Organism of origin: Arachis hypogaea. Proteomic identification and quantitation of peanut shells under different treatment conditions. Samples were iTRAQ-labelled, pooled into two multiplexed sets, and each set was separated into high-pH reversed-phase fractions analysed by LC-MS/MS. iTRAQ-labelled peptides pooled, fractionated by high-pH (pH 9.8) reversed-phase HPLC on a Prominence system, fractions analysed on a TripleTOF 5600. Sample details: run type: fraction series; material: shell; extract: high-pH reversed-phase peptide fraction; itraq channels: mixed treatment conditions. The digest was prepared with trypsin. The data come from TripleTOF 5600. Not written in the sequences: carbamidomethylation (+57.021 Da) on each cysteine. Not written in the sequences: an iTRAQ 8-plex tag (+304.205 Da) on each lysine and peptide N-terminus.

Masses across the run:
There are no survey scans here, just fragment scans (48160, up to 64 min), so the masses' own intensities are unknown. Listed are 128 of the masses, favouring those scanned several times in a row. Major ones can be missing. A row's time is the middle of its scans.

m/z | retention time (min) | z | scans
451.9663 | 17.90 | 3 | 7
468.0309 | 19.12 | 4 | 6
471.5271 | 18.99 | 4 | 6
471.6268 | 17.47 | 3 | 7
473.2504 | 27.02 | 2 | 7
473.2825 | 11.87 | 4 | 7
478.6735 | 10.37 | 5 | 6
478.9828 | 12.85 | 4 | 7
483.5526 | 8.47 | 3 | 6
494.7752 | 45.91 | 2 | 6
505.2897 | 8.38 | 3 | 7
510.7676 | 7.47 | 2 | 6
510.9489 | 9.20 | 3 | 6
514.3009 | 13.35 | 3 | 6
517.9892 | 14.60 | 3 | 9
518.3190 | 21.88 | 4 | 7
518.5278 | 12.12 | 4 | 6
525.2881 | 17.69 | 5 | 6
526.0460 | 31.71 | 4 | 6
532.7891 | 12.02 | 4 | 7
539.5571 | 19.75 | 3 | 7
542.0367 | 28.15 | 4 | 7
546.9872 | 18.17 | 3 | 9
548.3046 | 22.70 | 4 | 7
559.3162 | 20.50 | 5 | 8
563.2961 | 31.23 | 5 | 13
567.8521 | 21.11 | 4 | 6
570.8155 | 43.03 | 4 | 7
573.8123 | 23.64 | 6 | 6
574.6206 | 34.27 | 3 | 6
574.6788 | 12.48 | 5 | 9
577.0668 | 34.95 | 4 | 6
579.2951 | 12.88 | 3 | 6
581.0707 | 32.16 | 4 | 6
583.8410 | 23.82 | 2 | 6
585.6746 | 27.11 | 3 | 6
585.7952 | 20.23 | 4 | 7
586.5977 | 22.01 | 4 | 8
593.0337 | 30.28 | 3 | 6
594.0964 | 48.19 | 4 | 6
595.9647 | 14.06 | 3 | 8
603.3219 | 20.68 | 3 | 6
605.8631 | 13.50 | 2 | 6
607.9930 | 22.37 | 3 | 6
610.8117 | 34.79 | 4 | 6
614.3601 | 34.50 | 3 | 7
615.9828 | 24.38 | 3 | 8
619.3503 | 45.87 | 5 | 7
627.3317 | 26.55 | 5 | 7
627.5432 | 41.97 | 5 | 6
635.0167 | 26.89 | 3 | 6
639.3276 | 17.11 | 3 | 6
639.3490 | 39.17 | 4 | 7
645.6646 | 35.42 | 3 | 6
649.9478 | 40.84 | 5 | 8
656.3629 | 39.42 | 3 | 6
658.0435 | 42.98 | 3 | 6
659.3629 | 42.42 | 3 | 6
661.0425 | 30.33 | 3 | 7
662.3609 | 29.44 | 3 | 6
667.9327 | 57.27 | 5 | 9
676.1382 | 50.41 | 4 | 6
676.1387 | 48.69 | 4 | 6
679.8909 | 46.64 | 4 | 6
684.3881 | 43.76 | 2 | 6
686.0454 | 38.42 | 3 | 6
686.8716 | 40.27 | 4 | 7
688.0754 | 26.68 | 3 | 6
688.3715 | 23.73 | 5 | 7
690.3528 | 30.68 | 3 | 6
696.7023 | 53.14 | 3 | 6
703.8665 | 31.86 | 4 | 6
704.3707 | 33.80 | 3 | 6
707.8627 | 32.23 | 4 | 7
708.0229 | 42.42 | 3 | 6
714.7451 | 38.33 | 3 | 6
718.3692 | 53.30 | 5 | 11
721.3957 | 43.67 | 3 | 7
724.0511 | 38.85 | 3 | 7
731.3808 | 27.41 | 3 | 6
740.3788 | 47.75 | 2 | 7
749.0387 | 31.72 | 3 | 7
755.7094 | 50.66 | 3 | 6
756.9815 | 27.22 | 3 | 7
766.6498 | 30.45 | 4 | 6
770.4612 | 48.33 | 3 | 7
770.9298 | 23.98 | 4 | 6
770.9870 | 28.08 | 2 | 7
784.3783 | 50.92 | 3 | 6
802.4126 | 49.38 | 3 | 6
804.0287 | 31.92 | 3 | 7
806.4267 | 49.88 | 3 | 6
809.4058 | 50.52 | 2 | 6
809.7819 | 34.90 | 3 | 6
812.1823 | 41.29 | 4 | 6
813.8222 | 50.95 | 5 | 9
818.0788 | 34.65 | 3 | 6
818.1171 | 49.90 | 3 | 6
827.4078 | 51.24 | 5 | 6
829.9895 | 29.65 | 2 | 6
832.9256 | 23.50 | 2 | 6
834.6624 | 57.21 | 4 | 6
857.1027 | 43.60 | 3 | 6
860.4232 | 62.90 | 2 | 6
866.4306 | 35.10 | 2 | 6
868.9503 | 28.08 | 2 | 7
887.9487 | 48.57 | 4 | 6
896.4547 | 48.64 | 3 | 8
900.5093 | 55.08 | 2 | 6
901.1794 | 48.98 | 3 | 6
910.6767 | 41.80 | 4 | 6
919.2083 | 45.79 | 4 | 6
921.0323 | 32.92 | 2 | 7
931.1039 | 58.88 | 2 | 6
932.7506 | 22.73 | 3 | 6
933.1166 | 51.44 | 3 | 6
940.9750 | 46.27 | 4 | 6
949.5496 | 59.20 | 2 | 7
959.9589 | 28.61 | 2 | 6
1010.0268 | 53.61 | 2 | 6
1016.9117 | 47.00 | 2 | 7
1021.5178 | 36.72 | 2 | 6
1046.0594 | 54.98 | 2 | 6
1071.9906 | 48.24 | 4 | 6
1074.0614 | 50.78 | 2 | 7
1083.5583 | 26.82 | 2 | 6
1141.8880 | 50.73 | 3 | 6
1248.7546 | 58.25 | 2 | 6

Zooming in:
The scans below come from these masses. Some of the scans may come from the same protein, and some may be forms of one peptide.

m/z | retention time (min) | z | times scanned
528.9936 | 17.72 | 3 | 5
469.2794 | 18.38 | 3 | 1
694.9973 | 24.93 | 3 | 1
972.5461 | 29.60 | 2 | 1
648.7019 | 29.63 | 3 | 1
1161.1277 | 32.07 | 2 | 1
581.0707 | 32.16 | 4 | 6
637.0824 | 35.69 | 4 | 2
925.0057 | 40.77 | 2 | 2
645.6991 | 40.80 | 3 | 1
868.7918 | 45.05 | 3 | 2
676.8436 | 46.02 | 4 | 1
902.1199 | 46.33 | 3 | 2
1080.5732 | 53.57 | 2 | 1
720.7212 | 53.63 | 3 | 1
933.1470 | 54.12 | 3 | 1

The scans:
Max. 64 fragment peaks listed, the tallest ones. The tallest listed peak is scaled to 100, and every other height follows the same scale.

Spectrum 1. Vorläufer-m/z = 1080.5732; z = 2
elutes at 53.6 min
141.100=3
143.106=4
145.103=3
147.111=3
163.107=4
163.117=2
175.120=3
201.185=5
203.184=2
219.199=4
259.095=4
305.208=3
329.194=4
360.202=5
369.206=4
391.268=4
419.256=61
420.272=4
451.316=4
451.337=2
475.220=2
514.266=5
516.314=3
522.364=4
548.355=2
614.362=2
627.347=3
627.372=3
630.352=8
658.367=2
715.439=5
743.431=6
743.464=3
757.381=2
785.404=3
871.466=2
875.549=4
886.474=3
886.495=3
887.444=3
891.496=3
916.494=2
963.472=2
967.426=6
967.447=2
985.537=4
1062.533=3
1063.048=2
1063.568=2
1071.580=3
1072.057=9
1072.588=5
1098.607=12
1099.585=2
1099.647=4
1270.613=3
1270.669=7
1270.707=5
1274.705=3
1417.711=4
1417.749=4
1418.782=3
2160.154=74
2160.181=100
Matches:
- NPNLFGDLVTSALGQGPR [99%]
Protein: Uncharacterized protein (Ahy_B01g055614, A0A445AWS5)
Ions assigned: {"175.120": "y1 +R", "329.194": "y3 +GP", "514.266": "y5 +GQ", "627.347": "y6 +L", "886.474": "y9 +TSA", "985.537": "y10 +V", "1098.607": "y11 +L", "1270.669": "y13 +GD", "1417.749": "y14 +F", "871.466": "y17^2 +PNL", "419.256": "b1 +N", "516.314": "b2 +P", "630.352": "b3 +N", "743.431": "b4 +L", "1062.533": "b7 +FGD", "1274.705": "b9 +LV", "391.268": "a1", "715.439": "a4", "1071.580": "prec-H2O^2", "1072.057": "prec-NH3^2", "2160.181": "prec"}

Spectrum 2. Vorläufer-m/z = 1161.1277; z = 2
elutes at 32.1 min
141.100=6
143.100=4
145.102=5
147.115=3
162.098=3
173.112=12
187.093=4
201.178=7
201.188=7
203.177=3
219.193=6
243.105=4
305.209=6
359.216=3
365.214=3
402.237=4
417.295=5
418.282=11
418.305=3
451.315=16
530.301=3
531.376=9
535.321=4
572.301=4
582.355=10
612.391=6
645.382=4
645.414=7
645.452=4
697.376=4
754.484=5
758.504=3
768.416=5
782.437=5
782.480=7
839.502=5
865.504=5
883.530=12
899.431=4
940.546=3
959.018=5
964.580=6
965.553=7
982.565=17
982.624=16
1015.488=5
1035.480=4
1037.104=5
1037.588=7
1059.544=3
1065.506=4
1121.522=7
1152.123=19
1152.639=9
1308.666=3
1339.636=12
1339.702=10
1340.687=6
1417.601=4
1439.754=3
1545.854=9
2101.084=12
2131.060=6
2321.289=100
Matches:
- IINHTVPETLMADMK [99%]
Protein: 2-oxoglutarate-dependent dioxygenase DAO (Ahy_A02g007594, A0A445ECP4)
Ions assigned: {"451.315": "y1 +K", "582.355": "y2 +M", "697.376": "y3 +D", "768.416": "y4 +A", "1339.702": "y9", "418.305": "b1 +I", "531.376": "b2 +I", "645.414": "b3 +N", "782.480": "b4 +H", "883.530": "b5 +T", "865.504": "b5-H2O", "964.580": "b6-H2O", "965.553": "b6-NH3", "754.484": "a4", "1152.123": "prec-H2O^2", "1152.639": "prec-NH3^2", "305.209": "cleaved tag"}

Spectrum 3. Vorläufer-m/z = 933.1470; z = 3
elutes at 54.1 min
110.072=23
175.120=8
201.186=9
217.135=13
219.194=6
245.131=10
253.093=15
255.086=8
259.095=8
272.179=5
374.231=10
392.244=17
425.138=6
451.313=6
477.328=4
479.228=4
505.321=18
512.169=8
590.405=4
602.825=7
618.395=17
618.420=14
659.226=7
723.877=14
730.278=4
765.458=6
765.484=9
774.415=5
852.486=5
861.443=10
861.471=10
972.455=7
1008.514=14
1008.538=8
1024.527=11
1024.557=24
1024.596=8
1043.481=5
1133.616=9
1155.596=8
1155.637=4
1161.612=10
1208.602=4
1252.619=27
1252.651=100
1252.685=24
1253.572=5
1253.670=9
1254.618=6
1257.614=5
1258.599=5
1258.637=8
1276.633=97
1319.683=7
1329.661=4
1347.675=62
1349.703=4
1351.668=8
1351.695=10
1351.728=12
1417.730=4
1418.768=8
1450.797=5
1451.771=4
Matches:
- SLIFSGDHDAVVPFFSTQAWIR [99%]
Protein: Serine carboxypeptidase-like (Ahy_A02g007117, A0A445EBW9)
Ions assigned: {"175.120": "y1 +R", "774.415": "y6", "861.471": "y7 +S", "1008.514": "y8 +F", "1155.596": "y9 +F", "1252.651": "y10 +P", "1351.728": "y11 +V", "1450.797": "y12 +V", "392.244": "b1 +S", "505.321": "b2 +L", "618.420": "b3 +I", "765.484": "b4 +F", "1024.557": "b7 +SGD", "1161.612": "b8 +H", "1276.633": "b9 +D", "1347.675": "b10 +A", "723.877": "b11^2 +V", "1258.637": "b9-H2O", "1329.661": "b10-H2O", "477.328": "a2", "1319.683": "a10", "217.135": "internal PF-CO", "245.131": "internal PF", "253.093": "internal DH", "425.138": "internal GDHD", "479.228": "internal PFFS", "110.072": "H immonium"}

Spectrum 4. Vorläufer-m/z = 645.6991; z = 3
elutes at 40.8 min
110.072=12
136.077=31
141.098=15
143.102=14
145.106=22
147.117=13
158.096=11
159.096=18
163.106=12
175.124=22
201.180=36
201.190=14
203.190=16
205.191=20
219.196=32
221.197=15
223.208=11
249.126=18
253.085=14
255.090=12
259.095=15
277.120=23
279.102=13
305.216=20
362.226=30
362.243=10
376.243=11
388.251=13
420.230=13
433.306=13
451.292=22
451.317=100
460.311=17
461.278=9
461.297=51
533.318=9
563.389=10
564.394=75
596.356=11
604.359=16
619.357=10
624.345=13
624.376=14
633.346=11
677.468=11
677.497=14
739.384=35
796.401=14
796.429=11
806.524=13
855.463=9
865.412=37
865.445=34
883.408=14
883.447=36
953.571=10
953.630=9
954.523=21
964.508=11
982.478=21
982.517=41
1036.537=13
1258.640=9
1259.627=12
Matches:
- GVYDGSVFEILK [99%]
Protein: Peroxygenase 5 (Ahy_B08g090008, A0A444XZB8)
Ions assigned: {"451.317": "y1 +K", "564.394": "y2 +L", "677.497": "y3 +I", "806.524": "y4 +E", "461.297": "b2 +GV", "624.376": "b3 +Y", "739.384": "b4 +D", "796.401": "b5 +G", "883.447": "b6 +S", "982.517": "b7 +V", "1258.640": "b9 +FE", "865.445": "b6-H2O", "964.508": "b7-H2O", "433.306": "a2", "954.523": "a7", "136.077": "Y immonium"}

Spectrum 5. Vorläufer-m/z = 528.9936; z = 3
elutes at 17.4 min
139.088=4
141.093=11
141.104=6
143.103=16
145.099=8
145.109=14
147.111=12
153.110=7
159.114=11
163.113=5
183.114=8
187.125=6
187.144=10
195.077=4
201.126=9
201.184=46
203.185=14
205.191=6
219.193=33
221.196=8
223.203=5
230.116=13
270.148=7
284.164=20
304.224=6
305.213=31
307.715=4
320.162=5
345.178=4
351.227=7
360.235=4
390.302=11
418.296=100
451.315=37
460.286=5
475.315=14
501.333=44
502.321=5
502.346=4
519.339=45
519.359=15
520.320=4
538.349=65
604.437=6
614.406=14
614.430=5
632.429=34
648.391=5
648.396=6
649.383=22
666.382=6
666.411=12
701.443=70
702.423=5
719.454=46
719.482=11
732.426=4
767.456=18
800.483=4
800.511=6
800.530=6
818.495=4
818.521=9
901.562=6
Matches:
- ITLSVTQSK [99%]
Protein: 33 kDa subunit of oxygen evolving system of photosystem II (Ahy_A01g004653, A0A445EWR5)
Ions assigned: {"451.315": "y1 +K", "538.349": "y2 +S", "666.411": "y3 +Q", "767.456": "y4 +T", "418.296": "b1 +I", "519.339": "b2 +T", "632.429": "b3 +L", "719.454": "b4 +S", "818.521": "b5 +V", "648.396": "y3-H2O", "649.383": "y3-NH3", "501.333": "b2-H2O", "614.430": "b3-H2O", "701.443": "b4-H2O", "800.511": "b5-H2O", "901.562": "b6-H2O", "390.302": "a1", "604.437": "a3", "305.213": "cleaved tag"}

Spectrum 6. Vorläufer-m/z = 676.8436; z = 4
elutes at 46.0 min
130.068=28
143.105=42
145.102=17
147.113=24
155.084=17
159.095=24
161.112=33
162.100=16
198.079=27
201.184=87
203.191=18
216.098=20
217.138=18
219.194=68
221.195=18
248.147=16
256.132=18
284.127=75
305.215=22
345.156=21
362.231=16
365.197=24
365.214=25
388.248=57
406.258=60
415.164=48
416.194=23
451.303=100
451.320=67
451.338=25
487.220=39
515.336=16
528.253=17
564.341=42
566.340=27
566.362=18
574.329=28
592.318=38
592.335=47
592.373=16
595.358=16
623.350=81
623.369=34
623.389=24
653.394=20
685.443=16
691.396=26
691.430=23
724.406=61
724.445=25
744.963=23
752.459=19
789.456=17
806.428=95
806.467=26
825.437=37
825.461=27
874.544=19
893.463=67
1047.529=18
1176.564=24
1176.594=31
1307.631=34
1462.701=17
Matches:
- TWVDSPGEMIMTNLTTGDK [99%]
Protein: Oxysterol-binding protein (Ahy_B03g068376, A0A445A9I3)
Ions assigned: {"451.320": "y1 +K", "566.340": "y2 +D", "623.369": "y3 +G", "724.406": "y4 +T", "825.461": "y5 +T", "406.258": "b1 +T", "592.335": "b2 +W", "691.396": "b3 +V", "806.428": "b4 +D", "893.463": "b5 +S", "1047.529": "b7 +PG", "1176.594": "b8 +E", "1307.631": "b9 +M", "574.329": "b2-H2O", "564.341": "a2", "415.164": "internal PGEM"}

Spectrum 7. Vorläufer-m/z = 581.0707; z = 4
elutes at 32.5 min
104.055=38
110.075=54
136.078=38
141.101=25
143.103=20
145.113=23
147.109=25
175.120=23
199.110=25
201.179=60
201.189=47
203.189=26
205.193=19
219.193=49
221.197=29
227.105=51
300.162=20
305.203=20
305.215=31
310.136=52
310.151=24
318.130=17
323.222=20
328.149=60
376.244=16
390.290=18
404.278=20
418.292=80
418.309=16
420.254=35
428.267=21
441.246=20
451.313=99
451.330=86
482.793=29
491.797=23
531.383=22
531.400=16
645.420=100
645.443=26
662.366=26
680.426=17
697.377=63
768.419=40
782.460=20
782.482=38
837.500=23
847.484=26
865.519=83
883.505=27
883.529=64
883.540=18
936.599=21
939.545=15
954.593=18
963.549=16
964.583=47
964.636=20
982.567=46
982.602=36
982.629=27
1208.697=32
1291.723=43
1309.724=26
The same neutral mass as scan 2, at another charge and at about the same time. The peaks in common include that scan's b2, b3, b4, b5, y1, y3 and y4.
Matches:
- IINHTVPETLMADMK [99%]
Protein: 2-oxoglutarate-dependent dioxygenase DAO (Ahy_A02g007594, A0A445ECP4)
Ions assigned: {"451.313": "y1 +K", "697.377": "y3 +DM", "768.419": "y4 +A", "418.292": "b1 +I", "531.383": "b2 +I", "645.420": "b3 +N", "782.482": "b4 +H", "883.529": "b5 +T", "982.602": "b6 +V", "491.797": "b6^2", "1208.697": "b8 +PE", "1309.724": "b9 +T", "865.519": "b5-H2O", "964.583": "b6-H2O", "482.793": "b6-H2O^2", "1291.723": "b9-H2O", "954.593": "a6", "310.136": "internal PET-H2O", "328.149": "internal PET", "104.055": "M immonium"}

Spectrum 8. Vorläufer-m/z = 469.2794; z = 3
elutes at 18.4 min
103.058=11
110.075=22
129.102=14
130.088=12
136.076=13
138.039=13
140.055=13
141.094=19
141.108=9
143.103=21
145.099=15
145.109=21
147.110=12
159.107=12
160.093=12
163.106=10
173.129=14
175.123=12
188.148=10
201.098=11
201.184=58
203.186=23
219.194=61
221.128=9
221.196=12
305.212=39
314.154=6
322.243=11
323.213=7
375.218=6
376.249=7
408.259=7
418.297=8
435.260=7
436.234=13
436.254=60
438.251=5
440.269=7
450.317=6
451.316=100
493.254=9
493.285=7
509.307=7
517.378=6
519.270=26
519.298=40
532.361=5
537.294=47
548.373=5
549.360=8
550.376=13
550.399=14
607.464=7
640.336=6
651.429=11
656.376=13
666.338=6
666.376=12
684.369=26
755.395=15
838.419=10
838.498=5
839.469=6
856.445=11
Matches:
- MTFATVK [99%]
Protein: Serine carboxypeptidase-like (Ahy_A02g007117, A0A445EBW9)
Ions assigned: {"451.316": "y1 +K", "550.376": "y2 +V", "651.429": "y3 +T", "436.254": "b1 +M", "537.294": "b2 +T", "684.369": "b3 +F", "755.395": "b4 +A", "856.445": "b5 +T", "519.298": "b2-H2O", "838.419": "b5-H2O", "408.259": "a1", "509.307": "a2", "656.376": "a3", "305.212": "cleaved tag"}

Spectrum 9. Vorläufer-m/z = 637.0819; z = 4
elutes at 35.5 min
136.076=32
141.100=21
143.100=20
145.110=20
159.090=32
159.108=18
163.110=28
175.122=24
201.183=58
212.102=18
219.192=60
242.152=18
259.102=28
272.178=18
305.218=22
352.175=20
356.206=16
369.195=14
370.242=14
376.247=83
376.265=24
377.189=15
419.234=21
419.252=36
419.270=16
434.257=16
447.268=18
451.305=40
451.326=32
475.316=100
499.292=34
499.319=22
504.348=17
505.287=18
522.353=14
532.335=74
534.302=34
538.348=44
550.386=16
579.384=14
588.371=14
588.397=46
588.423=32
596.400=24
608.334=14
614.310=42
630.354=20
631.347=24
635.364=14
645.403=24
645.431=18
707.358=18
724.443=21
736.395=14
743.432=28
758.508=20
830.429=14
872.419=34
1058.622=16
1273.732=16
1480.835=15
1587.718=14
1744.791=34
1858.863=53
Matches:
- AVLVDGVSRVEEDEEDLNPR [90%]
Protein: CYTH domain-containing protein (Ahy_B01g055289, A0A445AVR9)
Ions assigned: {"175.122": "y1 +R", "499.292": "y4 +LNP", "872.419": "y7 +EED", "1587.718": "y13", "1858.863": "y16 +DGV", "376.247": "b1 +A", "475.316": "b2 +V", "588.397": "b3 +L", "369.195": "y3-NH3"}

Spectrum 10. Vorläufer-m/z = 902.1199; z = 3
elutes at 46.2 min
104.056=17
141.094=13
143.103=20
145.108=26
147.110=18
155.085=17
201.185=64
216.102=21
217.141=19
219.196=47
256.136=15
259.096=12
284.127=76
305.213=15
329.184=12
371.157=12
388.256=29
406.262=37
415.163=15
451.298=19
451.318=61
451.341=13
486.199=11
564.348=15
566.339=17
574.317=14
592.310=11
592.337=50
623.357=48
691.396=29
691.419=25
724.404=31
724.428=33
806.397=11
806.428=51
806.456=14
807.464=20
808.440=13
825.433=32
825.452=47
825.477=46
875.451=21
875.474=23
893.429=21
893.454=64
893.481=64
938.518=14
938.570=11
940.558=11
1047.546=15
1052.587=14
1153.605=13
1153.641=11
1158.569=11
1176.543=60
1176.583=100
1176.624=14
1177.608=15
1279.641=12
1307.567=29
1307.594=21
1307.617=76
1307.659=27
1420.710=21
The same neutral mass as scan 6, in a different charge state and at about the same time. Recurring here: scan 6's b7, b8, b9, y1, y2, y3, y4 and y5.
Matches:
- TWVDSPGEMIMTNLTTGDK [99%]
Protein: Oxysterol-binding protein (Ahy_B03g068376, A0A445A9I3)
Ions assigned: {"451.318": "y1 +K", "566.339": "y2 +D", "623.357": "y3 +G", "724.404": "y4 +T", "825.452": "y5 +T", "1052.587": "y7 +NL", "1153.641": "y8 +T", "406.262": "b1 +T", "592.337": "b2 +W", "691.419": "b3 +V", "806.428": "b4 +D", "893.454": "b5 +S", "1047.546": "b7 +PG", "1176.583": "b8 +E", "1307.617": "b9 +M", "1420.710": "b10 +I", "807.464": "y5-H2O", "808.440": "y5-NH3", "875.451": "b5-H2O", "1158.569": "b8-H2O", "564.348": "a2", "371.157": "internal SPGE", "415.163": "internal PGEM", "305.213": "cleaved tag"}

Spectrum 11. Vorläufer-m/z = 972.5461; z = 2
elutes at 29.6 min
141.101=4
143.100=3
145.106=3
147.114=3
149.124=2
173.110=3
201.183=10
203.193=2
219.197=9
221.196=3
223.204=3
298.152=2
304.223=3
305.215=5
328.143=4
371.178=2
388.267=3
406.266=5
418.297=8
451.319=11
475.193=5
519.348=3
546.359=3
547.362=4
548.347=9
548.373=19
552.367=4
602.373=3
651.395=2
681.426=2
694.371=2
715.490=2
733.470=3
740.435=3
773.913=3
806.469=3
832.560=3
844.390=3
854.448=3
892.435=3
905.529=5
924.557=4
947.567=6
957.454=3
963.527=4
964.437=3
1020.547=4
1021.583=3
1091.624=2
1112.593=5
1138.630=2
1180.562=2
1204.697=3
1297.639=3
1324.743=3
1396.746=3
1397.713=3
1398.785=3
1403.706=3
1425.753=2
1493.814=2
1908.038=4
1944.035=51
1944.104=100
Matches:
- TLSIIDSGIGMTK [90%]
Protein: Heat shock protein (DS421_19g675950, A0A6B9VEY1)
Ions assigned: {"451.319": "y1 +K", "552.367": "y2 +T", "740.435": "y4 +GM", "1112.593": "y8", "406.266": "b1 +T", "519.348": "b2 +L", "832.560": "b5 +SII", "947.567": "b6 +D", "1091.624": "b8 +SG", "1204.697": "b9 +I", "1493.814": "b12 +GMT", "305.215": "cleaved tag"}

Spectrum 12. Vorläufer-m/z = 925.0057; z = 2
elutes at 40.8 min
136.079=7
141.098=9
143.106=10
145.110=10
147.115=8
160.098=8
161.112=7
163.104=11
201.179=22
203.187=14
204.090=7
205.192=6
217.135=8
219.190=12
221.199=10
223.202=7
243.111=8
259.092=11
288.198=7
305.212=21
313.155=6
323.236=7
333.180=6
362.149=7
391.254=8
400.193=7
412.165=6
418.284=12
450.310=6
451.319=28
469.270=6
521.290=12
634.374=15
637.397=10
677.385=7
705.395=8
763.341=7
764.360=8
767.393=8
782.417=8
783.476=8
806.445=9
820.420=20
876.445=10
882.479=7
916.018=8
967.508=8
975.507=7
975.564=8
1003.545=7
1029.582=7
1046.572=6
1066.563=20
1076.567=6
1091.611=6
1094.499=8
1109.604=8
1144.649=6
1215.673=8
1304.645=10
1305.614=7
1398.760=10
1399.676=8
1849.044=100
Matches:
- SELADFVFANK [99%]
Protein: Protein disulfide-isomerase (Ahy_B08g094091, A0A444Y833)
Ions assigned: {"451.319": "y1 +K", "783.476": "y4 +FAN", "1144.649": "y7 +DFV", "1215.673": "y8 +A", "521.290": "b2 +SE", "634.374": "b3 +L", "705.395": "b4 +A", "820.420": "b5 +D", "967.508": "b6 +F", "1066.563": "b7 +V", "916.018": "prec-H2O^2", "1849.044": "prec", "305.212": "cleaved tag"}

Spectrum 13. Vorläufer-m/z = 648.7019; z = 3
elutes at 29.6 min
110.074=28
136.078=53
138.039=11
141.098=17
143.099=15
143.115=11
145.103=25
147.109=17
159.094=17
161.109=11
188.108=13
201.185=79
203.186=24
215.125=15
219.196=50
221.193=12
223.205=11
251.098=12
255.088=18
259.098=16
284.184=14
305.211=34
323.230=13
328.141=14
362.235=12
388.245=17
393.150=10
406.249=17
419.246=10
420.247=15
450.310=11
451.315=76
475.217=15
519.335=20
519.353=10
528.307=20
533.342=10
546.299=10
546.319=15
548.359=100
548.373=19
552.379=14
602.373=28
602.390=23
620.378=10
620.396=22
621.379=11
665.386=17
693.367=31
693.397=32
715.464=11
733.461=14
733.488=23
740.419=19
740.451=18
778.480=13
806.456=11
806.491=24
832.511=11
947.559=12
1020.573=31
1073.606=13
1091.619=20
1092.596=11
Same neutral mass as scan 11, in a different charge state and at about the same time. The peaks in common include scan 11's b2, b6, b8, y1 and y4.
Matches:
- TLSIIDSGIGMTK [75%]
Protein: Heat shock protein (DS421_19g675950, A0A6B9VEY1), if the peptide is right
Ions assigned: {"451.315": "y1 +K", "740.419": "y4 +GMT", "519.353": "b2 +TL", "947.559": "b6", "1091.619": "b8 +SG", "665.386": "y3-H2O", "1073.606": "b8-H2O", "305.211": "cleaved tag"}

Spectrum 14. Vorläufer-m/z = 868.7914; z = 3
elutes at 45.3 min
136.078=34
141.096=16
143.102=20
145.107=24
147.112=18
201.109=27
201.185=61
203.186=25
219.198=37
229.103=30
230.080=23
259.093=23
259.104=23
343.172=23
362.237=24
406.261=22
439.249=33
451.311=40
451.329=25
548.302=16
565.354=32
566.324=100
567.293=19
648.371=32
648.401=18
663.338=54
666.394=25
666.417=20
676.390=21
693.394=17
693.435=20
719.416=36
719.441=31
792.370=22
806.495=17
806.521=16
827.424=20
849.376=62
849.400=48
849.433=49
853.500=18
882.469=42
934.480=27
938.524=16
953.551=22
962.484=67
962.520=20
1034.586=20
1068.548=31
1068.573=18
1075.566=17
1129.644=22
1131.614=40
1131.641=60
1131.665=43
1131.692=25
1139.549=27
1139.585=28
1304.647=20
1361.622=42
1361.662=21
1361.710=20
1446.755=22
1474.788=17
Matches:
- TIEAYGEAVNDLATSVSQK [90%]
Protein: 2-oxoglutarate-dependent dioxygenase DAO (Ahy_A02g007594, A0A445ECP4)
Ions assigned: {"451.311": "y1 +K", "666.417": "y3 +SQ", "953.551": "y6 +TSV", "406.261": "b1 +T", "719.416": "b4 +IEA", "1068.548": "b7 +YGE", "1139.585": "b8 +A", "648.401": "y3-H2O", "934.480": "y15-H2O^2", "136.078": "Y immonium"}

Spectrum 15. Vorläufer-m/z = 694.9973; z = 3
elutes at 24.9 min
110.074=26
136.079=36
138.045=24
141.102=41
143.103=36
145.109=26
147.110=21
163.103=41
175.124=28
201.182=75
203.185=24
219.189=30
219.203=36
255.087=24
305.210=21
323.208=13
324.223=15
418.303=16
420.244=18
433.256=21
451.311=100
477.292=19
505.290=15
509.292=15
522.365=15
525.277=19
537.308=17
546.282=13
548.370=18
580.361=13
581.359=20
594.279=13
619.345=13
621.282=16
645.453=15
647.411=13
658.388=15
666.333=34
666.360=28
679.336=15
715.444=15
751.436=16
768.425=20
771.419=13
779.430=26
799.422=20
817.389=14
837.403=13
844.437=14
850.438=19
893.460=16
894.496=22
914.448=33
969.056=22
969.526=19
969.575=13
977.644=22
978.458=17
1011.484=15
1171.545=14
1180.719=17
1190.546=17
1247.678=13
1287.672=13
Matches: no peptide assigned

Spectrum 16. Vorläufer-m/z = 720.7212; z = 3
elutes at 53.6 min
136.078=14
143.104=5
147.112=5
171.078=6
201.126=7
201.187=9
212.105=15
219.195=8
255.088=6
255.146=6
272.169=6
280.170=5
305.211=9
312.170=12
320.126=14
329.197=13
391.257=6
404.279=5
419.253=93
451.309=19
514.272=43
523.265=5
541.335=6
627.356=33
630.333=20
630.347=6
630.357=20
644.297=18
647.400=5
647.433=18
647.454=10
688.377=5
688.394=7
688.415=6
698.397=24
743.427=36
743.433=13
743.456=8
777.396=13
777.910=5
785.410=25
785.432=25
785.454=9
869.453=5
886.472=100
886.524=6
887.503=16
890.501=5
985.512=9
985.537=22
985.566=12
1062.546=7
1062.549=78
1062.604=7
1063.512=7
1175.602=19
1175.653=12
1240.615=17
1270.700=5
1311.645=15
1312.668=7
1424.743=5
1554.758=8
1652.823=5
The same neutral mass as scan 1, in a different charge state and at about the same time. Recurring here: scan 1's b3, b4, b7, y3, y5, y6, y9 and y10.
Matches:
- NPNLFGDLVTSALGQGPR [99%]
Protein: Uncharacterized protein (Ahy_B01g055614, A0A445AWS5)
Ions assigned: {"272.169": "y2 +PR", "329.197": "y3 +G", "514.272": "y5 +GQ", "627.356": "y6 +L", "698.397": "y7 +A", "785.432": "y8 +S", "886.472": "y9 +T", "985.537": "y10 +V", "1270.700": "y13 +GDL", "419.253": "b1 +N", "630.347": "b3 +PN", "743.433": "b4 +L", "890.501": "b5 +F", "1062.549": "b7 +GD", "1175.653": "b8 +L", "255.146": "y2-NH3", "312.170": "y3-NH3", "869.453": "y9-NH3", "391.257": "a1", "644.297": "internal PNLFGD", "305.211": "cleaved tag"}

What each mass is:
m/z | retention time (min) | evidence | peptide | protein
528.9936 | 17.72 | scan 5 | ITLSVTQSK | 33 kDa subunit of oxygen evolving system of photosystem II (A0A445EWR5)
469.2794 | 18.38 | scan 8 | MTFATVK | Serine carboxypeptidase-like (A0A445EBW9)
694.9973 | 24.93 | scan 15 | unknown | -
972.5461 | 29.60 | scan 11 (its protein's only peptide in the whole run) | TLSIIDSGIGMTK | Heat shock protein (A0A6B9VEY1) (rests on one peptide)
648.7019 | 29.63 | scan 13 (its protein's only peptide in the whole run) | TLSIIDSGIGMTK (uncertain) | Heat shock protein (A0A6B9VEY1), if the peptide is right (rests on one peptide)
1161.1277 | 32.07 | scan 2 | IINHTVPETLMADMK | 2-oxoglutarate-dependent dioxygenase DAO (A0A445ECP4)
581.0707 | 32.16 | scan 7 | IINHTVPETLMADMK | 2-oxoglutarate-dependent dioxygenase DAO (A0A445ECP4)
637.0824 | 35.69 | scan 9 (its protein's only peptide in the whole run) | AVLVDGVSRVEEDEEDLNPR | CYTH domain-containing protein (A0A445AVR9) (rests on one peptide)
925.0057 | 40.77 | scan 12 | SELADFVFANK | Protein disulfide-isomerase (A0A444Y833)
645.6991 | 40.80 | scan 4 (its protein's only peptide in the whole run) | GVYDGSVFEILK | Peroxygenase 5 (A0A444XZB8) (rests on one peptide)
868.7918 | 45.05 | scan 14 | TIEAYGEAVNDLATSVSQK | 2-oxoglutarate-dependent dioxygenase DAO (A0A445ECP4)
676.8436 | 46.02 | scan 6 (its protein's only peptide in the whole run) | TWVDSPGEMIMTNLTTGDK | Oxysterol-binding protein (A0A445A9I3) (rests on one peptide)
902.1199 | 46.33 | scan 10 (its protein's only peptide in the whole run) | TWVDSPGEMIMTNLTTGDK | Oxysterol-binding protein (A0A445A9I3) (rests on one peptide)
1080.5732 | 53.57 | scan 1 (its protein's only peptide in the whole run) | NPNLFGDLVTSALGQGPR | Uncharacterized protein (A0A445AWS5) (rests on one peptide)
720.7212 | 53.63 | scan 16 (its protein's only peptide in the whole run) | NPNLFGDLVTSALGQGPR | Uncharacterized protein (A0A445AWS5) (rests on one peptide)
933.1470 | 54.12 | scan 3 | SLIFSGDHDAVVPFFSTQAWIR | Serine carboxypeptidase-like (A0A445EBW9)

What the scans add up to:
- Scans 2, 7 and 14: 2 peptides of 2-oxoglutarate-dependent dioxygenase DAO (Ahy_A02g007594, A0A445ECP4). These scans cover residues 50-64 and 131-149 of its 315 residues.
- Scans 3 and 8: 2 peptides of Serine carboxypeptidase-like (Ahy_A02g007117, A0A445EBW9). These scans cover residues 390-411 and 441-447 of its 474 residues.